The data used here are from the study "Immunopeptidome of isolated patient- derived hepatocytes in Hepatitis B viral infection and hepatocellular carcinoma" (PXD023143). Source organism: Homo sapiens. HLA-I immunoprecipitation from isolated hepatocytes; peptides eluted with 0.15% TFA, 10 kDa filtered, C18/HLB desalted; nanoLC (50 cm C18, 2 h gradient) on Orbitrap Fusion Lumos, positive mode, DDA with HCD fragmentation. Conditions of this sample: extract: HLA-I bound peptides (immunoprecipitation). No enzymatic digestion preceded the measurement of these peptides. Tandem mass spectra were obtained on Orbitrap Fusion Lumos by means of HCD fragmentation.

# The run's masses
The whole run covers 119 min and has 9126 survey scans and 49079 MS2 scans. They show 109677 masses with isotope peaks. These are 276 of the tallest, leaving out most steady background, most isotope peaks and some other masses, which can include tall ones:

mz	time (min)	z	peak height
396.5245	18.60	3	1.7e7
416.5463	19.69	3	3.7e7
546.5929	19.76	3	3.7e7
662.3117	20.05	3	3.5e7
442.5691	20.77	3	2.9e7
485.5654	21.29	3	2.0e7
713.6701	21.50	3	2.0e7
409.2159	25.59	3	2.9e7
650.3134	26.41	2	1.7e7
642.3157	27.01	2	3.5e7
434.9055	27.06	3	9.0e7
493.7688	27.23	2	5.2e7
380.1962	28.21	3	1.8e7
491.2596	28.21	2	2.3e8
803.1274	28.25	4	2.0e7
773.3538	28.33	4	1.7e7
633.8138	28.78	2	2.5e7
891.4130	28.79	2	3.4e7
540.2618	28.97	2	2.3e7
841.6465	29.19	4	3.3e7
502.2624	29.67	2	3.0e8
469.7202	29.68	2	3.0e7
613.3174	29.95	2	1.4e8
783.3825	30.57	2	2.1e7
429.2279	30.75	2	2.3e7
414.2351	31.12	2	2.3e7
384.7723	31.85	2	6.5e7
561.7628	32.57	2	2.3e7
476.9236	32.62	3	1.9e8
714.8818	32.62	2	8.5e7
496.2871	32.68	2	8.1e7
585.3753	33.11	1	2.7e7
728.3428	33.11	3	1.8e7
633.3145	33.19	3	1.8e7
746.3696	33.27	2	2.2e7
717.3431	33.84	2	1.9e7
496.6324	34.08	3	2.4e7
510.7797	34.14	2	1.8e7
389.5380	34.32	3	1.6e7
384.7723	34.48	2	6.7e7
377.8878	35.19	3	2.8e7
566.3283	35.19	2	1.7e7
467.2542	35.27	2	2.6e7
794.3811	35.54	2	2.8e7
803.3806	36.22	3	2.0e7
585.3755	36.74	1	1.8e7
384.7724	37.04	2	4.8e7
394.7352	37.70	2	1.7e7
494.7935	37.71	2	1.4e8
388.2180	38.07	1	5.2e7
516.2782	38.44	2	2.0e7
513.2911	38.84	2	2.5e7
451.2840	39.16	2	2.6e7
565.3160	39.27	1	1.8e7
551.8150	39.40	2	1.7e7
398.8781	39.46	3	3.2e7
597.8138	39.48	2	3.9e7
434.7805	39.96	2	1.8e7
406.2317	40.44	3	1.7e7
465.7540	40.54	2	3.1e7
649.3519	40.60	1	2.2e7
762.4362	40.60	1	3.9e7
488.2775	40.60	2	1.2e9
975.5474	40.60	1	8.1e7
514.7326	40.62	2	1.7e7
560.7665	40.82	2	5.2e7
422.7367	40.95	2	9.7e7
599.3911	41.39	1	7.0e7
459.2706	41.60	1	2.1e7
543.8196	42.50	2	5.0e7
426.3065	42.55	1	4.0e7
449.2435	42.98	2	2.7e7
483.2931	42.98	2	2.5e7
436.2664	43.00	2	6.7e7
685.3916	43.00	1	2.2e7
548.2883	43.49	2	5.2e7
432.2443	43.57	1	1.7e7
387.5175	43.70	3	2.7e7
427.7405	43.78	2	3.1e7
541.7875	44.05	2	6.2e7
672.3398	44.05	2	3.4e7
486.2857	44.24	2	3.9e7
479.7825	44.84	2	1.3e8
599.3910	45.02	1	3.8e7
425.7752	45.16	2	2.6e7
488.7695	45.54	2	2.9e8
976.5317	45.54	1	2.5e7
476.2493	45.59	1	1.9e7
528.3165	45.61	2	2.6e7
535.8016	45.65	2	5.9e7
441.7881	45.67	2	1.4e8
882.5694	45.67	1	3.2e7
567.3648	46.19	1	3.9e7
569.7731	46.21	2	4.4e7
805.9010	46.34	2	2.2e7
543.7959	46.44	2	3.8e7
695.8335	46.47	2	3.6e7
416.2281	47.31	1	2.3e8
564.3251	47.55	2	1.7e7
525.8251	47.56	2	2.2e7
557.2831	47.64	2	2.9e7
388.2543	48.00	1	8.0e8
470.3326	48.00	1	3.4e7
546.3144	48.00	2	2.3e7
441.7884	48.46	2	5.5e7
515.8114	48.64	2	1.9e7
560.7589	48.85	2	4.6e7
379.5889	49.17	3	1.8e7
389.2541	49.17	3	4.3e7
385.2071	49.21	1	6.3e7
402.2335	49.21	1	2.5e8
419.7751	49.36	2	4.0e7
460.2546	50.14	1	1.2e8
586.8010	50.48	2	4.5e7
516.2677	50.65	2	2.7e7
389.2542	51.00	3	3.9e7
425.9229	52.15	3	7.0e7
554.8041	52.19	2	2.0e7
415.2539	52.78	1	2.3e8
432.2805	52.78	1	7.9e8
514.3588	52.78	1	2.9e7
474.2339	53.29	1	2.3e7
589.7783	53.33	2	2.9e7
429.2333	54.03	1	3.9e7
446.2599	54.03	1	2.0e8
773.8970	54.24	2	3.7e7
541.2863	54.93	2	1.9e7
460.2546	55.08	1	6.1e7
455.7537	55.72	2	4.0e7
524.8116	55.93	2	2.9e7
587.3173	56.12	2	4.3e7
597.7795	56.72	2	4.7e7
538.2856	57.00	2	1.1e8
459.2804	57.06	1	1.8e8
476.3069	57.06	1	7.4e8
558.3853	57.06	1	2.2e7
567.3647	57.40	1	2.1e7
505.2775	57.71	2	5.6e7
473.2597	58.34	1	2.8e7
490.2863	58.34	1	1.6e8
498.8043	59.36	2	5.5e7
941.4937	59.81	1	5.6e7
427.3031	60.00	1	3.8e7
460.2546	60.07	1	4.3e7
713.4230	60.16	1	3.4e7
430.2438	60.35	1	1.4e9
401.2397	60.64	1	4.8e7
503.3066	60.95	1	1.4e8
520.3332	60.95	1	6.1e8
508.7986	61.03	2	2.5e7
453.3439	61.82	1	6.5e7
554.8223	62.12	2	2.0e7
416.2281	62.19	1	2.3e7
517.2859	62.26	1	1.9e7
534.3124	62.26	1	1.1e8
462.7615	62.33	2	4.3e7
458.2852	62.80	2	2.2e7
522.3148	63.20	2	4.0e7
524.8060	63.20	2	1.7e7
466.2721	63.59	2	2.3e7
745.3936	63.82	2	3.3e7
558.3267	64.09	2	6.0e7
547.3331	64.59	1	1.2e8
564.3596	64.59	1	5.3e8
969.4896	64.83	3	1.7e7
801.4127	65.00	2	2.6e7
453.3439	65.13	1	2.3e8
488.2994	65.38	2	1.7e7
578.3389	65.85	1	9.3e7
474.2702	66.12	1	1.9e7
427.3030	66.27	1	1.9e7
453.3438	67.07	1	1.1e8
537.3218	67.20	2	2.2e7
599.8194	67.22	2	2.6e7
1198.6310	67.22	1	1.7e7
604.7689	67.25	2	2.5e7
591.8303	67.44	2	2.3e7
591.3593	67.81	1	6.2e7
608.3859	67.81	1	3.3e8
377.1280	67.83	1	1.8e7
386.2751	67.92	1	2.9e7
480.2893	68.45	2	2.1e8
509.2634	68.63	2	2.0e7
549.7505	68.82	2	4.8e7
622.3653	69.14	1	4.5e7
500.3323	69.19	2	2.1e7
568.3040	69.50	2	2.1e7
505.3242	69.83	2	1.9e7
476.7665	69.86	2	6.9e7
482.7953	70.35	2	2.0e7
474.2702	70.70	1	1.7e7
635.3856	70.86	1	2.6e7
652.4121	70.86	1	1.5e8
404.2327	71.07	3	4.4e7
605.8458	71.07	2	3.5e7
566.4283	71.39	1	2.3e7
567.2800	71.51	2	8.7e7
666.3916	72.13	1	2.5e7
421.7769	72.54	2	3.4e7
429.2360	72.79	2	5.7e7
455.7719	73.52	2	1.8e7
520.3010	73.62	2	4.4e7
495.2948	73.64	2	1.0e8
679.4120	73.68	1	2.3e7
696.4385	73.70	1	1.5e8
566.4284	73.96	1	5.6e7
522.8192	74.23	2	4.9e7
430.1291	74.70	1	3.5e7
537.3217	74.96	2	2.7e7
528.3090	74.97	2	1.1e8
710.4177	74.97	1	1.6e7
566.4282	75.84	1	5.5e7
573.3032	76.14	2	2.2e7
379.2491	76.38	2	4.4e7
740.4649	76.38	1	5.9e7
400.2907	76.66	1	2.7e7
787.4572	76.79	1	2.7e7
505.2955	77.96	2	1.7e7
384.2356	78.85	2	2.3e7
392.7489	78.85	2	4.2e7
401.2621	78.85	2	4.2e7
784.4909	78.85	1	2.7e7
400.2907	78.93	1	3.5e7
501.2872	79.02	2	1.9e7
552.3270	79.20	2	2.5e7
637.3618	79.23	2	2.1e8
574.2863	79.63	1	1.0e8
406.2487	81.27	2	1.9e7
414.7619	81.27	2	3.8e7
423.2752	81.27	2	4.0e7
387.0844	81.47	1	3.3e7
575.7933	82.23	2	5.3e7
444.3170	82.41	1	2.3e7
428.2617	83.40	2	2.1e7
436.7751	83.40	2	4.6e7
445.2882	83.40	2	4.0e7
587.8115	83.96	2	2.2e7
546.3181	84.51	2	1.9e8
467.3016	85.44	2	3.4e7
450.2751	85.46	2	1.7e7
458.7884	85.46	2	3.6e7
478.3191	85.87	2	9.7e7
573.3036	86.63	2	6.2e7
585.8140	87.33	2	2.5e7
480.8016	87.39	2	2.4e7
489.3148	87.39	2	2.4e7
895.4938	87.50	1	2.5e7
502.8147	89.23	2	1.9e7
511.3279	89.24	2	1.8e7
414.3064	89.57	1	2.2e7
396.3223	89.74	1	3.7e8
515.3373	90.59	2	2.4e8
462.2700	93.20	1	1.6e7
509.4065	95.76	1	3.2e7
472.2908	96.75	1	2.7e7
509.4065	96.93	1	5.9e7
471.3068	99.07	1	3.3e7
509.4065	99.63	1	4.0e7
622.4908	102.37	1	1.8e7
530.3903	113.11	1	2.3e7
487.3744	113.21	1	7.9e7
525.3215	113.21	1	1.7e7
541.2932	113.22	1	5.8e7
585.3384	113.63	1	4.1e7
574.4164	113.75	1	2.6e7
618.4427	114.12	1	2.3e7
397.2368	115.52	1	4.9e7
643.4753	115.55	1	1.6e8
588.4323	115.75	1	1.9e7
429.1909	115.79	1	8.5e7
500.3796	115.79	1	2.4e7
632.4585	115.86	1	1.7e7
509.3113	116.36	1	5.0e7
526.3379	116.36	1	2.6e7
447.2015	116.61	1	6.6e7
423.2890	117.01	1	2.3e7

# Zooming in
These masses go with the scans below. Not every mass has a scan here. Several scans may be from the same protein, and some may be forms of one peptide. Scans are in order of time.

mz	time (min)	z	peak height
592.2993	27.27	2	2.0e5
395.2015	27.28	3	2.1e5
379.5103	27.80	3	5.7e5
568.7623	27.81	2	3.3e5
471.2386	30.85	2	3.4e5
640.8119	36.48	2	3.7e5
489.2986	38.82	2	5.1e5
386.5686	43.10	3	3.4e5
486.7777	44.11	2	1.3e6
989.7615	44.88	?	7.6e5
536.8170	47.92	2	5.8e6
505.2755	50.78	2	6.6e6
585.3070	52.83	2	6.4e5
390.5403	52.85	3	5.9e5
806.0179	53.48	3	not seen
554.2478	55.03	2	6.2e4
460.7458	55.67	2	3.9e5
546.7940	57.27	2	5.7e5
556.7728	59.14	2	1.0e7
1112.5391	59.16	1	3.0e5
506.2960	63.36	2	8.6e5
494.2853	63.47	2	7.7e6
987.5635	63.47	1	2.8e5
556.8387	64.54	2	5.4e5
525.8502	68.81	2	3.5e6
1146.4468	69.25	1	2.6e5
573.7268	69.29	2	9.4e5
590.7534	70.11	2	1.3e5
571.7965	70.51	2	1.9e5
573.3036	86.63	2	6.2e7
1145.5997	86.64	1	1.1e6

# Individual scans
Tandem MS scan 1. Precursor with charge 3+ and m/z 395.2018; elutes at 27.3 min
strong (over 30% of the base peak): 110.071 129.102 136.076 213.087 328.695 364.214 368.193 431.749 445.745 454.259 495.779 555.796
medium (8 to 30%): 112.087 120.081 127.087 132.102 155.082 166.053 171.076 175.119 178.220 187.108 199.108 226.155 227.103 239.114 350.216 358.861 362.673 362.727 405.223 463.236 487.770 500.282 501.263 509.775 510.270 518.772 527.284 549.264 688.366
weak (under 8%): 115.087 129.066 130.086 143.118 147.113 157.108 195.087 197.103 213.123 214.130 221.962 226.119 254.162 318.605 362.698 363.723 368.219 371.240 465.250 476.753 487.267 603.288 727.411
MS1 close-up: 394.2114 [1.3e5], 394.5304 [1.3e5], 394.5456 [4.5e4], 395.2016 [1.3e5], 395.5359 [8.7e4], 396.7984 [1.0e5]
Matched peaks:
112.087 → R-NH3 immonium
136.076 → Y immonium
166.053 → y1
328.695 → b5^2+
364.214 → b6^2+
371.240 → b3
445.745 → b7^2+
500.282 → b4
501.263 → b8-NH3^2+
509.775 → b8^2+
Top candidate: RTLERAYQM(+15.99) (prob. 99%)

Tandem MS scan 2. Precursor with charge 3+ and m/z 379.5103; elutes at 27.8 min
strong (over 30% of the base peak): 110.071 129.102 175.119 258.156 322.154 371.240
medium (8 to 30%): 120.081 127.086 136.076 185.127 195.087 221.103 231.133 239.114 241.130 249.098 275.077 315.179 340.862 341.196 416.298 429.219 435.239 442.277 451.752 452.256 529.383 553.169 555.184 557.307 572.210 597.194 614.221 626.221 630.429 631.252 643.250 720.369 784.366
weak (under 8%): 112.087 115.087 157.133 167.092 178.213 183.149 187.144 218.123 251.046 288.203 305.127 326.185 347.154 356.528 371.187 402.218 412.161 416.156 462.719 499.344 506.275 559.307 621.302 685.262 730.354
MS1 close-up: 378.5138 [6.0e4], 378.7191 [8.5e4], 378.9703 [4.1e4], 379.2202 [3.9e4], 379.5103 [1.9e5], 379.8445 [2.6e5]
Matched peaks:
110.071 → H immonium
112.087 → R-NH3 immonium
136.076 → Y immonium
175.119 → y1
218.123 → y3^2+
258.156 → y2-CH4SO
305.127 → y2-NH3
322.154 → y2
371.240 → y3-CH4SO
416.156 → HYD internal
435.239 → y3
442.277 → y4-CH4SO
506.275 → y4
557.307 → y5-CH4SO
614.221 → b5-NH3
621.302 → y5
631.252 → b5
685.262 → b6-NH3
720.369 → y6-CH4SO
784.366 → y6
Top candidate: NTHYDAIM(+15.99)R (prob. 99%)

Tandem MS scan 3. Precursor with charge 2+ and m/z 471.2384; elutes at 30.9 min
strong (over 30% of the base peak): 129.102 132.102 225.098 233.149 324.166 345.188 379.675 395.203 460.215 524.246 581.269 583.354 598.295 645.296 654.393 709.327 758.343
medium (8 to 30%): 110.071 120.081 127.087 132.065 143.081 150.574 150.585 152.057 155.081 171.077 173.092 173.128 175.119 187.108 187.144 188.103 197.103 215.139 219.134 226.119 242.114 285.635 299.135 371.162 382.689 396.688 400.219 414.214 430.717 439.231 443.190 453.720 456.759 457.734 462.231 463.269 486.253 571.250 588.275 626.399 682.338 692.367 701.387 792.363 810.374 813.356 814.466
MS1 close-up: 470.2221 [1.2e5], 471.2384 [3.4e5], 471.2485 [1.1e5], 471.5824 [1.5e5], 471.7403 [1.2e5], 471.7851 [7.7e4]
Matched peaks:
110.071 → H immonium
132.102 → y1
197.103 → a2
215.139 → y2-H2O
225.098 → b2
233.149 → y2
324.166 → b3
395.203 → b4
396.688 → b8-H2O^2+
400.219 → y4-H2O
462.231 → precursor-H2O^2+
524.246 → b5
581.269 → b6
709.327 → b7
792.363 → b8-H2O
810.374 → b8
Top candidate: SHVAEGQTL (prob. 99%)

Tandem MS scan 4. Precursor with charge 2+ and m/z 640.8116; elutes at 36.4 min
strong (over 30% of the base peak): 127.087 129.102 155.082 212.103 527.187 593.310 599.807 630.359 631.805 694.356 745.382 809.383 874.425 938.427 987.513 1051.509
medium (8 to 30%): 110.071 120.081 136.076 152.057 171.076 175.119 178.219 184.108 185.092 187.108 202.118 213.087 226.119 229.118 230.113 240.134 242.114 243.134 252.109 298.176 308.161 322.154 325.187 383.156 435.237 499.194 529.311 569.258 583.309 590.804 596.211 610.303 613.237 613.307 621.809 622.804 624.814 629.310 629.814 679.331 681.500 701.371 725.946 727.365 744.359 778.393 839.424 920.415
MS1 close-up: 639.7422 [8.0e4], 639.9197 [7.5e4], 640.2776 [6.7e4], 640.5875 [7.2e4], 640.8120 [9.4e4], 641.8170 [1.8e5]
Matched peaks:
175.119 → y1
202.118 → a2
212.103 → b2-H2O
213.087 → b2-NH3
230.113 → b2
322.154 → y2
325.187 → b3-H2O
435.237 → y3
529.311 → y5-CH4SO
569.258 → b5-H2O
593.310 → y5
630.359 → y6-CH4SO
631.805 → precursor-H2O^2+
694.356 → y6
745.382 → y7-CH4SO
809.383 → y7
874.425 → y8-CH4SO
920.415 → y8-H2O
938.427 → y8
987.513 → y9-CH4SO
1051.509 → y9
Top candidate: QTIEDTGTIM(+15.99)R (prob. 99%)

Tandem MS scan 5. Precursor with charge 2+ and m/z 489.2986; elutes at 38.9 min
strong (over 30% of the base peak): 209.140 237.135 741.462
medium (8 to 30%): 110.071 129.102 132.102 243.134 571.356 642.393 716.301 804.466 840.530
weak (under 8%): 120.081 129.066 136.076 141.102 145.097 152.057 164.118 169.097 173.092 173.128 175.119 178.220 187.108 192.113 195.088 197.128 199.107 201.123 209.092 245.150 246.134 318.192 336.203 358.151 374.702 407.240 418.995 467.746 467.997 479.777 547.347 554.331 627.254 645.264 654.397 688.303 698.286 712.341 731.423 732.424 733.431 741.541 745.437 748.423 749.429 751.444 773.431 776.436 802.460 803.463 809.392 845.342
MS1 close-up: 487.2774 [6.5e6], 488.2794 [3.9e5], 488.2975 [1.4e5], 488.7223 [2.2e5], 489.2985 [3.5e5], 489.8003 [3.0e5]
Matched peaks:
110.071 → H immonium
141.102 → AP-CO internal
169.097 → AP internal
173.128 → LS-CO internal
175.119 → y1
197.128 → PV internal
201.123 → LS internal
209.140 → a2
237.135 → b2
318.192 → b3-H2O
336.203 → b3
407.240 → b4
554.331 → y5-NH3
571.356 → y5
642.393 → y6
741.462 → y7
840.530 → y8
Top candidate: HVVAPVLSR (prob. 99%)
Probable co-eluting peptide: GHYTEGAEL, charge 2, m/z 488.72; its peaks: y1 132.102, b2 195.088, b3 358.151, b6 645.264, b7 716.301, b8 845.342

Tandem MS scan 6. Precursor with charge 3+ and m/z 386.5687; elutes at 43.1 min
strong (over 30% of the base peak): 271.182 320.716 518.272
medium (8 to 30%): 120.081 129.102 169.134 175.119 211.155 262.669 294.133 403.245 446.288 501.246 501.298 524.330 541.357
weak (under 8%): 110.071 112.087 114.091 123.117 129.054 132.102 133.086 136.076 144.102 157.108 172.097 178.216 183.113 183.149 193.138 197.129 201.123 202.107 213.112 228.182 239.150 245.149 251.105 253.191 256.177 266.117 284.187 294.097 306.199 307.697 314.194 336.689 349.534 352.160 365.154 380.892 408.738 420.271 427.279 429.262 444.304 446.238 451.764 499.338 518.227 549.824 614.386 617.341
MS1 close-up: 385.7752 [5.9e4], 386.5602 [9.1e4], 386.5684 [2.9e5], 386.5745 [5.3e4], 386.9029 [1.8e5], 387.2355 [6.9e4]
Matched peaks:
112.087 → R-NH3 immonium
120.081 → b2-NH3^2+
157.108 → y1-H2O
169.134 → VP-CO internal
175.119 → y1
197.129 → VP internal
228.182 → a2
239.150 → b2-NH3
256.177 → b2
262.669 → y4-NH3^2+
271.182 → y4^2+
314.194 → y2-NH3
320.716 → y5^2+
380.892 → precursor-NH3^3+
403.245 → b3
427.279 → y3-NH3
444.304 → y3
451.764 → y7^2+
501.246 → b4-NH3
501.298 → y8^2+
518.272 → b4
524.330 → y4-NH3
541.357 → y4
617.341 → b5
Top candidate: RVFDVPIRR (prob. 99%)

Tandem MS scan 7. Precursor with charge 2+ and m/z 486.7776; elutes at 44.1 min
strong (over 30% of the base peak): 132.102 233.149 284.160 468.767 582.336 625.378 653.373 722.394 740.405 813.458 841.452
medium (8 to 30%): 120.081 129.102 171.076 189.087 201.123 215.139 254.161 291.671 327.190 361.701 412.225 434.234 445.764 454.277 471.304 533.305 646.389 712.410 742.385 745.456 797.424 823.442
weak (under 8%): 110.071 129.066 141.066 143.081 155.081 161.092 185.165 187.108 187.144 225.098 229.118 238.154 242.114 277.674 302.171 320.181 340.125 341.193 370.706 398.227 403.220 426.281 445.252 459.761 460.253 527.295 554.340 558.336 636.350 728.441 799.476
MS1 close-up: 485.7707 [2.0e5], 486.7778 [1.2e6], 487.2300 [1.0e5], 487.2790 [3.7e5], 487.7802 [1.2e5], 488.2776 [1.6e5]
Matched peaks:
132.102 → y1
161.092 → ST-CO internal
171.076 → ST-H2O internal
189.087 → ST internal
201.123 → SL internal
215.139 → y2-H2O
233.149 → y2
254.161 → b2
291.671 → b5^2+
302.171 → y3-H2O
320.181 → y3
327.190 → b6^2+
341.193 → b3
361.701 → b7-H2O^2+
370.706 → b7^2+
412.225 → b8-H2O^2+
426.281 → a4
454.277 → b4
554.340 → a5
582.336 → b5
625.378 → a6
636.350 → b6-NH3
653.373 → b6
712.410 → a7
722.394 → b7-H2O
740.405 → b7
813.458 → a8
823.442 → b8-H2O
841.452 → b8
Top candidate: RPSLQASTL (prob. 99%)
Probable co-eluting peptide: ATAGIIGVNR, charge 2, m/z 486.29; its peaks: y4 445.252, y5 558.336, y7 728.441, y8 799.476

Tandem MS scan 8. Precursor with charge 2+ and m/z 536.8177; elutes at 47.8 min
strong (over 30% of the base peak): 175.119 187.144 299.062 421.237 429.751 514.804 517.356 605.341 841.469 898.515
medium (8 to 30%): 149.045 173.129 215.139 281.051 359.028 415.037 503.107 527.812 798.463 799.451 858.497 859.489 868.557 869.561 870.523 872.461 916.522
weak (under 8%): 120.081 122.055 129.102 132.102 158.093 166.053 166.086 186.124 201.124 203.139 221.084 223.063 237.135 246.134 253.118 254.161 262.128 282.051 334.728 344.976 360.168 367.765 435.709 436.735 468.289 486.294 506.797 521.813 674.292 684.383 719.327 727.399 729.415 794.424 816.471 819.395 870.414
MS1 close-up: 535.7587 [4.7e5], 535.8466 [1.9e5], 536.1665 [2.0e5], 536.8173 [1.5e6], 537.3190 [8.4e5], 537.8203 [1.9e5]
Matched peaks:
120.081 → F immonium
158.093 → y1-NH3
175.119 → y1
187.144 → a2
215.139 → b2
246.134 → y4-NH3^2+
254.161 → PR internal
421.237 → y7-NH3^2+
429.751 → y7^2+
468.289 → b4
486.294 → y8^2+
527.812 → precursor-H2O^2+
605.341 → y5
684.383 → PRPFSV internal
799.451 → b7
841.469 → y7-NH3
858.497 → y7
870.523 → a8
898.515 → b8
Top candidate: TIPRPFSVR (prob. 99%)

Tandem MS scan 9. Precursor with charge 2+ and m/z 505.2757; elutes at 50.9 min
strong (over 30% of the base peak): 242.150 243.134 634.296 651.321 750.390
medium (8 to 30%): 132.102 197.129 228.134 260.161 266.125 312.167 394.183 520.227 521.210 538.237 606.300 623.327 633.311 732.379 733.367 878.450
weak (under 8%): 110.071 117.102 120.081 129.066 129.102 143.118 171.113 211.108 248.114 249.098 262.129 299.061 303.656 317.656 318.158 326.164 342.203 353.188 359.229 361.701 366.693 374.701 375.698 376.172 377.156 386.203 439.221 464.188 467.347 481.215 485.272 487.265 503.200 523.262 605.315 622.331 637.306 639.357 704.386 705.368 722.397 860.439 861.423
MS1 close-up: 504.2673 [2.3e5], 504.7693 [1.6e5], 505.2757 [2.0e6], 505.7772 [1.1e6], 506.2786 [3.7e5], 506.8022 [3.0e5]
Matched peaks:
110.071 → H immonium
132.102 → y1
143.118 → GI-CO internal
171.113 → GI internal
228.134 → VQ internal
242.150 → y2-H2O
243.134 → y2-NH3
248.114 → b2-H2O
249.098 → b2-NH3
260.161 → y2
266.125 → b2
326.164 → b6^2+
342.203 → y3-NH3
359.229 → y3
366.693 → b7-H2O^2+
375.698 → b7^2+
376.172 → b3-H2O
377.156 → b3-NH3
386.203 → QSGI internal
394.183 → b3
464.188 → b4-NH3
481.215 → b4
520.227 → b5-H2O
521.210 → b5-NH3
538.237 → b5
623.327 → a6
633.311 → b6-H2O
634.296 → b6-NH3
651.321 → b6
722.397 → a7
732.379 → b7-H2O
733.367 → b7-NH3
750.390 → b7
860.439 → b8-H2O
861.423 → b8-NH3
878.450 → b8
Top candidate: QHQSGIVQL (prob. 99%)

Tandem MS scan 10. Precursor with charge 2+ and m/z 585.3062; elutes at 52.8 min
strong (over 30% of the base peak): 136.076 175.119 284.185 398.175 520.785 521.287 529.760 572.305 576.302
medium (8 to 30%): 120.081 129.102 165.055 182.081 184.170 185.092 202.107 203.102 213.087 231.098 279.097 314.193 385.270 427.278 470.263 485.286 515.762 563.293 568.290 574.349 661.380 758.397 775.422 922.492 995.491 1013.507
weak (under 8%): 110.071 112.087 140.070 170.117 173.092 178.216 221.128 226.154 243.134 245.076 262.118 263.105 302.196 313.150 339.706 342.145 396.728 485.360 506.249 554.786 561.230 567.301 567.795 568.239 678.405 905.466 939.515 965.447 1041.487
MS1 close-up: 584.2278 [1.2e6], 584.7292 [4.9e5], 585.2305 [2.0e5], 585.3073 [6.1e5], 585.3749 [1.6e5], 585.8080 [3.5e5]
Matched peaks:
112.087 → R-NH3 immonium
120.081 → F immonium
175.119 → y1
203.102 → a2
213.087 → b2-H2O
231.098 → b2
314.193 → y2-NH3
339.706 → y5^2+
396.728 → y6^2+
427.278 → y3-NH3
470.263 → y7^2+
520.785 → y8^2+
521.287 → y8^2+ isotope
561.230 → b5-H2O
574.349 → y4-NH3
576.302 → precursor-H2O^2+
661.380 → y5-NH3
678.405 → y5
775.422 → y6-NH3
922.492 → y7-NH3
939.515 → y7
995.491 → b8
Top candidate: ETFNSFLRR (prob. 95%)

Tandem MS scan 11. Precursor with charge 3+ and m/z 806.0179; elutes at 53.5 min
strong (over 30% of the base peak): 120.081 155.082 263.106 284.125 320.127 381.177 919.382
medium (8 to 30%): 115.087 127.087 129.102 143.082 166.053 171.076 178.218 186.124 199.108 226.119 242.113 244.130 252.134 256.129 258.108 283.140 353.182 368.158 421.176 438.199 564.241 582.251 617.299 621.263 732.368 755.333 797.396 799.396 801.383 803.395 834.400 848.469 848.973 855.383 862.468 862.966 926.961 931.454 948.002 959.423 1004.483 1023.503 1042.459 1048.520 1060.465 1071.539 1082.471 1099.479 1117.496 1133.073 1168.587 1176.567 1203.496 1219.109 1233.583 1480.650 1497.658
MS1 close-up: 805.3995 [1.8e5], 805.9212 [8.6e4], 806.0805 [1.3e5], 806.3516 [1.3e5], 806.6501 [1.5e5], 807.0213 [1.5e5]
Matched peaks: none
Top candidate: not identified

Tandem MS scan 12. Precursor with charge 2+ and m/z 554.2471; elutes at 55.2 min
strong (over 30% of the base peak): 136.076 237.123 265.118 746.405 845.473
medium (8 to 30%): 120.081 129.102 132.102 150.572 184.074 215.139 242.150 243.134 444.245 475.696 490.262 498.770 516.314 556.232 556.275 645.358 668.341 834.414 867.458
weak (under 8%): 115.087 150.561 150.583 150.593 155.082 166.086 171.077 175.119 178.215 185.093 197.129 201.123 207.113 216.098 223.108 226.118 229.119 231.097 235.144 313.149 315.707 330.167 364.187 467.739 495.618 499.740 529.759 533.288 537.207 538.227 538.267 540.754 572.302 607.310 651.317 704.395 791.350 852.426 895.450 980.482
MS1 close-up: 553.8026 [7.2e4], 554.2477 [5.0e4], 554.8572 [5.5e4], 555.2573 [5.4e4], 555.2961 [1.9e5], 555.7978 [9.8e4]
Matched peaks: none
Top candidate: no reliable match

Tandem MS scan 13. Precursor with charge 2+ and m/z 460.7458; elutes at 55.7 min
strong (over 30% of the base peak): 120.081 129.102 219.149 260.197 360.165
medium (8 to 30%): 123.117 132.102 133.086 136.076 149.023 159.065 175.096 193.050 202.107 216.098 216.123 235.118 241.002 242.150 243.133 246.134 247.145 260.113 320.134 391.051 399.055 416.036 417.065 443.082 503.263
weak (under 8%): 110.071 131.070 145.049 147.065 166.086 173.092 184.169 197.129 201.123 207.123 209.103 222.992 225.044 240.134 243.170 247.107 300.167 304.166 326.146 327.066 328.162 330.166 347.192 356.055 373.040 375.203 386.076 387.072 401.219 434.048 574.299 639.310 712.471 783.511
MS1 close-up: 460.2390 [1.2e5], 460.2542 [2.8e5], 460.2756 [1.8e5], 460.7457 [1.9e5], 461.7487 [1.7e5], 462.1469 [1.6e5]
Matched peaks:
120.081 → F immonium
132.102 → y1
219.149 → a2
242.150 → y2-H2O
243.133 → y2-NH3
247.145 → b2
304.166 → b3
330.166 → y3-NH3
347.192 → y3
375.203 → b4
503.263 → b6
574.299 → b7
Top candidate: FVGAAGASQL (prob. 90%)

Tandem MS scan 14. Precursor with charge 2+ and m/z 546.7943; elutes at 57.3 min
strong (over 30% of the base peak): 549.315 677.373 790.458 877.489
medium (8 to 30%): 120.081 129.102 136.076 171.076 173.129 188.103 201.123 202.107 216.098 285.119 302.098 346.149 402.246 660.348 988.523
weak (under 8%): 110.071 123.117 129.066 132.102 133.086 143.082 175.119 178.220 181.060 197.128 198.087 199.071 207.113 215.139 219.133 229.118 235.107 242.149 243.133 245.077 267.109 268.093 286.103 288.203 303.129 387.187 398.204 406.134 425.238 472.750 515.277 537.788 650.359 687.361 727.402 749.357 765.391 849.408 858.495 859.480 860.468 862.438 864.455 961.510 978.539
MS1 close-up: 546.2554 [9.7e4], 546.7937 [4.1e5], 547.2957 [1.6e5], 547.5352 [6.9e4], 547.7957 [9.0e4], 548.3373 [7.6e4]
Matched peaks:
120.081 → F immonium
173.129 → SI-CO internal
175.119 → y1
188.103 → a2
198.087 → b2-H2O
199.071 → b2-NH3
201.123 → SI internal
216.098 → b2
242.149 → IQ internal
285.119 → b3-H2O
286.103 → b3-NH3
288.203 → y2
303.129 → b3
398.204 → b4-H2O
402.246 → y3
537.788 → precursor-H2O^2+
549.315 → y4
660.348 → y5-NH3
677.373 → y5
790.458 → y6
859.480 → y7-H2O
860.468 → y7-NH3
877.489 → y7
961.510 → y8-NH3
978.539 → y8
Top candidate: NTSIQFNLR (prob. 99%)

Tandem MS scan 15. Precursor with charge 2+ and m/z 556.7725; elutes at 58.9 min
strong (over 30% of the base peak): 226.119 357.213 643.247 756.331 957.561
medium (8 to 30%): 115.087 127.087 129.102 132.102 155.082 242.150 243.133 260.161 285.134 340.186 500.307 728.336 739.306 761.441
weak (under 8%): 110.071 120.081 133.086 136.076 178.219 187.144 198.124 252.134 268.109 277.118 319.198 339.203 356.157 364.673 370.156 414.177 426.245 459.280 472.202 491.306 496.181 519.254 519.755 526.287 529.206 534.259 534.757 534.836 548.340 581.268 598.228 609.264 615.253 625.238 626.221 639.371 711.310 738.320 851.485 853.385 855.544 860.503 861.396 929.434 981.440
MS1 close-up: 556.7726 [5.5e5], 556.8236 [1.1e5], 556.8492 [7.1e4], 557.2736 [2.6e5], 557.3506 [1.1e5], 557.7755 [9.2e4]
Matched peaks:
110.071 → H immonium
120.081 → F immonium
132.102 → y1
198.124 → PQ-CO internal
226.119 → PQ internal
242.150 → y2-H2O
243.133 → y2-NH3
260.161 → y2
285.134 → b2
339.203 → y3-H2O
340.186 → y3-NH3
357.213 → y3
370.156 → b6-NH3^2+
414.177 → b3
472.202 → EDNI internal
496.181 → HEDN internal
529.206 → b4
615.253 → a5
625.238 → b5-H2O
626.221 → b5-NH3
643.247 → b5
728.336 → a6
738.320 → b6-H2O
739.306 → b6-NH3
756.331 → b6
853.385 → b7
981.440 → b8
Top candidate: FHEDNIPQL (prob. 99%)

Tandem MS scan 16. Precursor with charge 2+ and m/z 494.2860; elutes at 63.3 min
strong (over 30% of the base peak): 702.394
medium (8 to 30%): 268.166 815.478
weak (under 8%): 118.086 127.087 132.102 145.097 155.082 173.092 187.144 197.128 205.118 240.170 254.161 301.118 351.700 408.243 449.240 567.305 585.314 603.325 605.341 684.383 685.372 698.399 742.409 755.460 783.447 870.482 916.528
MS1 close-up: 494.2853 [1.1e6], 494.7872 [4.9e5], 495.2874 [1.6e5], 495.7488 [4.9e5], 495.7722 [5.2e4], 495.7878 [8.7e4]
Matched peaks:
118.086 → y1
145.097 → a2
155.082 → b2-H2O
173.092 → b2
205.118 → y2
254.161 → PR internal
268.166 → b3-H2O
351.700 → y6^2+
408.243 → y7^2+
449.240 → y4
585.314 → PRPFS internal
605.341 → y5
684.383 → y6-H2O
685.372 → y6-NH3
702.394 → y6
755.460 → a7
783.447 → b7
815.478 → y7
870.482 → b8
916.528 → y8
Top candidate: ATIPRPFSV (prob. 99%)

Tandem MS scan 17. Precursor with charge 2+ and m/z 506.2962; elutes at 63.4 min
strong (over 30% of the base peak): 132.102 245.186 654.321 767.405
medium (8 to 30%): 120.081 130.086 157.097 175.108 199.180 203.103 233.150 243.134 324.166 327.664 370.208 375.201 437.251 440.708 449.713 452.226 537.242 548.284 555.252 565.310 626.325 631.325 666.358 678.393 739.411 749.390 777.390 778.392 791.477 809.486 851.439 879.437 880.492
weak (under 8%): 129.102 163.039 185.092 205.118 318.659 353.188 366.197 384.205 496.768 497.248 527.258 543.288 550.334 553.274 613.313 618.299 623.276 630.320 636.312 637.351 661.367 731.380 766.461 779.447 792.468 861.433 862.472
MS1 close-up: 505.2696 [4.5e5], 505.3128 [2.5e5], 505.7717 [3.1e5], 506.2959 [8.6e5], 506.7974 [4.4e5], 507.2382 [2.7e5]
Matched peaks:
132.102 → y1
175.108 → a2
185.092 → b2-H2O
203.103 → b2
245.186 → y2
318.659 → b6-H2O^2+
324.166 → SHV internal
327.664 → b6^2+
375.201 → b7-H2O^2+
384.205 → b7^2+
437.251 → SHVL internal
452.226 → QSHV internal
527.258 → a5
537.242 → b5-H2O
555.252 → b5
626.325 → a6
636.312 → b6-H2O
654.321 → b6
739.411 → a7
749.390 → b7-H2O
767.405 → b7
791.477 → y7-H2O
792.468 → y7-NH3
809.486 → y7
862.472 → b8-H2O
880.492 → b8
Top candidate: TTQSHVLLL (prob. 99%)

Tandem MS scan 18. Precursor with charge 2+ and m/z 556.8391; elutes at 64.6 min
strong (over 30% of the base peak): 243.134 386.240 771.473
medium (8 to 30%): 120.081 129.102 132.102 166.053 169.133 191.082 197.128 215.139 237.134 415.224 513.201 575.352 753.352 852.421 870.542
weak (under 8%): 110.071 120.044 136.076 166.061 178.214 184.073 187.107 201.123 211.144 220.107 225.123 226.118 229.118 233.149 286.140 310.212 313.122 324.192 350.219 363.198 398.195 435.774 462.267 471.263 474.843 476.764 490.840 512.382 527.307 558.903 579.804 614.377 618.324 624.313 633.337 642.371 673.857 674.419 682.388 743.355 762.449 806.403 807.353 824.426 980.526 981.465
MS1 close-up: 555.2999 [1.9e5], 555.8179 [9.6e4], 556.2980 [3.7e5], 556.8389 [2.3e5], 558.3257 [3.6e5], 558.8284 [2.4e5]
Matched peaks:
169.133 → VP-CO internal
187.107 → VS internal
197.128 → VP internal
215.139 → a2
225.123 → b2-H2O
243.134 → b2
310.212 → IVP internal
324.192 → b3-H2O
363.198 → y3
386.240 → y7^2+
435.774 → y8^2+
462.267 → y4
575.352 → y5
674.419 → y6
771.473 → y7
870.542 → y8
Top candidate: EIVPVLVSTR (prob. 98%)

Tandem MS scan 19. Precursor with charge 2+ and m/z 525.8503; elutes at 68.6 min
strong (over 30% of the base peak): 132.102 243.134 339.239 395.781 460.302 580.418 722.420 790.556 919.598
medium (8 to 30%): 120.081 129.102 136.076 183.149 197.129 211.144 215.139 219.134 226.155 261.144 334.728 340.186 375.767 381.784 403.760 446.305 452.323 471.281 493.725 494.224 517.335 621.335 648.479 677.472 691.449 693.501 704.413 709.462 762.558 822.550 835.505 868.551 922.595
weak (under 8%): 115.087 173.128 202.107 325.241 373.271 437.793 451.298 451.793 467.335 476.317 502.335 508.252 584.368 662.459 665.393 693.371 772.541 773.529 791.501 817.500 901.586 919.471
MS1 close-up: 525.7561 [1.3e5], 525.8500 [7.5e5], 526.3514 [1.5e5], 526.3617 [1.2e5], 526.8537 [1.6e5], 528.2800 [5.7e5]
Matched peaks:
132.102 → y1
183.149 → LP-CO internal
211.144 → LP internal
226.155 → b2
243.134 → y2-H2O
261.144 → y2
339.239 → b6^2+
340.186 → PLE internal
395.781 → b7^2+
451.298 → b8-H2O^2+
451.793 → b8-NH3^2+
452.323 → PKLL internal
460.302 → b8^2+
467.335 → b4
471.281 → y4
517.335 → precursor-NH3^2+
580.418 → b5
584.368 → y5
662.459 → PKLLPL internal
677.472 → b6
762.558 → a7
772.541 → b7-H2O
773.529 → b7-NH3
790.556 → b7
901.586 → b8-H2O
919.598 → b8
922.595 → y8
Top candidate: KPKLLPLEL (prob. 99%)

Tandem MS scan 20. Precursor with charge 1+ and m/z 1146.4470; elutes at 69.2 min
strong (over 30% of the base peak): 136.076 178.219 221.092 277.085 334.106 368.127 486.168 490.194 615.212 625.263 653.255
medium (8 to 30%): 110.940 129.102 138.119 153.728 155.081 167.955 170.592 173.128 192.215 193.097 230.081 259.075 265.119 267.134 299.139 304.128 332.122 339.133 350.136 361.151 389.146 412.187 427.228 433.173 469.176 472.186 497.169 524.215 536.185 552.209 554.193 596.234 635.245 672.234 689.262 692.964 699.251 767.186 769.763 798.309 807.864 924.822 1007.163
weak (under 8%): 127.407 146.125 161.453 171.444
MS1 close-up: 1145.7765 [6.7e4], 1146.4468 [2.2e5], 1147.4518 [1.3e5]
Matched peaks:
136.076 → Y immonium
193.097 → a2
221.092 → b2
267.134 → y2
304.128 → b3-CH4SO
368.127 → b3
412.187 → y3-H2O
433.173 → b4-CH4SO
469.176 → a4
490.194 → b5-CH4SO
497.169 → b4
536.185 → b5-H2O
554.193 → b5
653.255 → b6-CH4SO
699.251 → b6-H2O
Top candidate: GYM(+15.99)EGYYTF (prob. 99%)

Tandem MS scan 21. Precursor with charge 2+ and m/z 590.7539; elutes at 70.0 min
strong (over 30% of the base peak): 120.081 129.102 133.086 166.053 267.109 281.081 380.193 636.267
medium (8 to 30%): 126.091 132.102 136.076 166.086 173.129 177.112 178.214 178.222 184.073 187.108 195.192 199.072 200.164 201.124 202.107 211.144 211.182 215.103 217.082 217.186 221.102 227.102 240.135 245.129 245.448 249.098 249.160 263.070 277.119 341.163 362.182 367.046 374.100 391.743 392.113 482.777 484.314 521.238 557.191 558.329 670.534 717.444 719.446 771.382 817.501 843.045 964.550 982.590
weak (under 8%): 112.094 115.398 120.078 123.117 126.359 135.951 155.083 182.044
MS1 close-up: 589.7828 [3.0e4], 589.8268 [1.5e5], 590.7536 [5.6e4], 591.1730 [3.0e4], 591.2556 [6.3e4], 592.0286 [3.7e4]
Matched peaks:
120.081 → F immonium
166.053 → y1
211.144 → IP internal
217.082 → y2-CH4SO
245.129 → PF internal
249.098 → b2-H2O
263.070 → y2-H2O
267.109 → b2
277.119 → FE internal
281.081 → y2
362.182 → b3-H2O
380.193 → b3
392.113 → y3-H2O
521.238 → PFFE internal
557.191 → y4
636.267 → PFFED internal
771.382 → b6
Top candidate: EHIPFFEDM(+15.99) (prob. 99%)

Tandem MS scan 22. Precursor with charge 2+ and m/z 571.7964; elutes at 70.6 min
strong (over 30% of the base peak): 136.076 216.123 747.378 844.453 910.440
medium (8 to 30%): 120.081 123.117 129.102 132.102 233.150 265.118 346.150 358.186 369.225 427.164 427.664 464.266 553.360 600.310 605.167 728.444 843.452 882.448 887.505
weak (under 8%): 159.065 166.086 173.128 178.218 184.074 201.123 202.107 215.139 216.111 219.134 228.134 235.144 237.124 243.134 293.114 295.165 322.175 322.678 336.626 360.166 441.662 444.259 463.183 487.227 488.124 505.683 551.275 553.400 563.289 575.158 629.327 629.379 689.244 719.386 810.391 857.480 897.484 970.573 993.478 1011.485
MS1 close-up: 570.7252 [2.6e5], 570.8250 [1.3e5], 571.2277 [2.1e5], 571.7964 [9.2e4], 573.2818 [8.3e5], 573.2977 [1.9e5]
Matched peaks:
120.081 → F immonium
132.102 → y1
136.076 → Y immonium
215.139 → y2-H2O
233.150 → y2
358.186 → b3
487.227 → b4
600.310 → b5
719.386 → a6
747.378 → b6
882.448 → a7
910.440 → b7
993.478 → b8-H2O
1011.485 → b8
Top candidate: NRSELFYTL (prob. 99%)

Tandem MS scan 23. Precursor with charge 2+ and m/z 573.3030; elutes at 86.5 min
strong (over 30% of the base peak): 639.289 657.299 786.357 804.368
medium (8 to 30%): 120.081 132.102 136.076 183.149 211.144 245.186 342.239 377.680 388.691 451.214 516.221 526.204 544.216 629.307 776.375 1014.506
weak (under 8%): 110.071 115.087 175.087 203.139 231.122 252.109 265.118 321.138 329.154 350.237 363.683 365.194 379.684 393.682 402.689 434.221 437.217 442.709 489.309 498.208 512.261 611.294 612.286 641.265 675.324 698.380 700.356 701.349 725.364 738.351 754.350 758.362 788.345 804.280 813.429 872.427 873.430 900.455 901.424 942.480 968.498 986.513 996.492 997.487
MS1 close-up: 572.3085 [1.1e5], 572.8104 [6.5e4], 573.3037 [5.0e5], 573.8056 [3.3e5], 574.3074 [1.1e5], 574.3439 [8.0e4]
Matched peaks:
110.071 → H immonium
120.081 → F immonium
132.102 → y1
136.076 → Y immonium
183.149 → PL-CO internal
211.144 → PL internal
245.186 → y2
252.109 → NH internal
265.118 → a2
329.154 → b5^2+
342.239 → y3
365.194 → NHI internal
393.682 → b6-H2O^2+
402.689 → b6^2+
451.214 → b7^2+
489.309 → y4
512.261 → NHIF internal
516.221 → a4
526.204 → b4-H2O
544.216 → b4
629.307 → a5
639.289 → b5-H2O
657.299 → b5
776.375 → a6
786.357 → b6-H2O
804.368 → b6
873.430 → a7
901.424 → b7
986.513 → a8
996.492 → b8-H2O
997.487 → b8-NH3
1014.506 → b8
Top candidate: EYNHIFPLL (prob. 99%)

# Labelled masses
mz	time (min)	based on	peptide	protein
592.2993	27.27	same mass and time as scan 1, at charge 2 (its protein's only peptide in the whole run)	RTLERAYQM(+15.99)	FBXL17 (rests on one peptide)
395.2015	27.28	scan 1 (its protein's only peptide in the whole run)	RTLERAYQM(+15.99)	FBXL17 (rests on one peptide)
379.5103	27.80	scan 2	NTHYDAIM(+15.99)R	EDEM3
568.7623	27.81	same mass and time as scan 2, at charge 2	NTHYDAIM(+15.99)R	EDEM3
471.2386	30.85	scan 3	SHVAEGQTL	HSPG2
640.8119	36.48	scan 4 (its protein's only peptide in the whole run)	QTIEDTGTIM(+15.99)R	CCDC22 (rests on one peptide)
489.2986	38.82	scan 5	HVVAPVLSR	GGT5
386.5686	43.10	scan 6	RVFDVPIRR	FBXO3
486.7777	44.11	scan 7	RPSLQASTL	GGT5
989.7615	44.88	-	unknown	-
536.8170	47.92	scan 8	TIPRPFSVR	PAH
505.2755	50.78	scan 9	QHQSGIVQL	AAMP
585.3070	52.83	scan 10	ETFNSFLRR	SNX17
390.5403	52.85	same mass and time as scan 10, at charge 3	ETFNSFLRR	SNX17
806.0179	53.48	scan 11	unknown	-
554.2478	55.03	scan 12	unknown	-
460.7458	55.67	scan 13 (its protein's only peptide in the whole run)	FVGAAGASQL	MPC2 (rests on one peptide)
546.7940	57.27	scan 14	NTSIQFNLR	PNPLA2
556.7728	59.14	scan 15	FHEDNIPQL	PAH
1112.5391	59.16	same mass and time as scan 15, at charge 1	FHEDNIPQL	PAH
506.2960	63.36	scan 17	TTQSHVLLL	HSPG2
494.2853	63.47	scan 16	ATIPRPFSV	PAH
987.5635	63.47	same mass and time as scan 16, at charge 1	ATIPRPFSV	PAH
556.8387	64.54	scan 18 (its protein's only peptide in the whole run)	EIVPVLVSTR	ACAT2 (rests on one peptide)
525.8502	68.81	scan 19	KPKLLPLEL	PAH
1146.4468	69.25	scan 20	GYM(+15.99)EGYYTF	FBXO3
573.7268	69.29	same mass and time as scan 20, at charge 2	GYM(+15.99)EGYYTF	FBXO3
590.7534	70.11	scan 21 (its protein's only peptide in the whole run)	EHIPFFEDM(+15.99)	SERINC5 (rests on one peptide)
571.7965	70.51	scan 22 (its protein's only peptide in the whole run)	NRSELFYTL	CYLD (rests on one peptide)
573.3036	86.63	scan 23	EYNHIFPLL	PAH
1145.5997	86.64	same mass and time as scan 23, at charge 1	EYNHIFPLL	PAH

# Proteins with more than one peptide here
- Scans 3 and 17: 2 peptides of Basement membrane-specific heparan sulfate proteoglycan core protein (HSPG2, P98160). These scans cover residues 2161-2169 and 3563-3571 of its 4391 residues.
- Scans 5 and 7: 2 peptides of Glutathione hydrolase 5 proenzyme (GGT5, P36269). These scans cover residues 174-182 and 190-198 of its 586 residues.
- Scans 6 and 20: 2 peptides of F-box only protein 3 (FBXO3, Q9UK99). These scans cover residues 374-382 and 456-464 of its 471 residues.
- Scans 8, 15, 16, 19 and 23: 5 peptides of Phenylalanine-4-hydroxylase (PAH, P00439). These scans cover residues 205-213, 219-227, 361-369 and 404-413 of its 452 residues.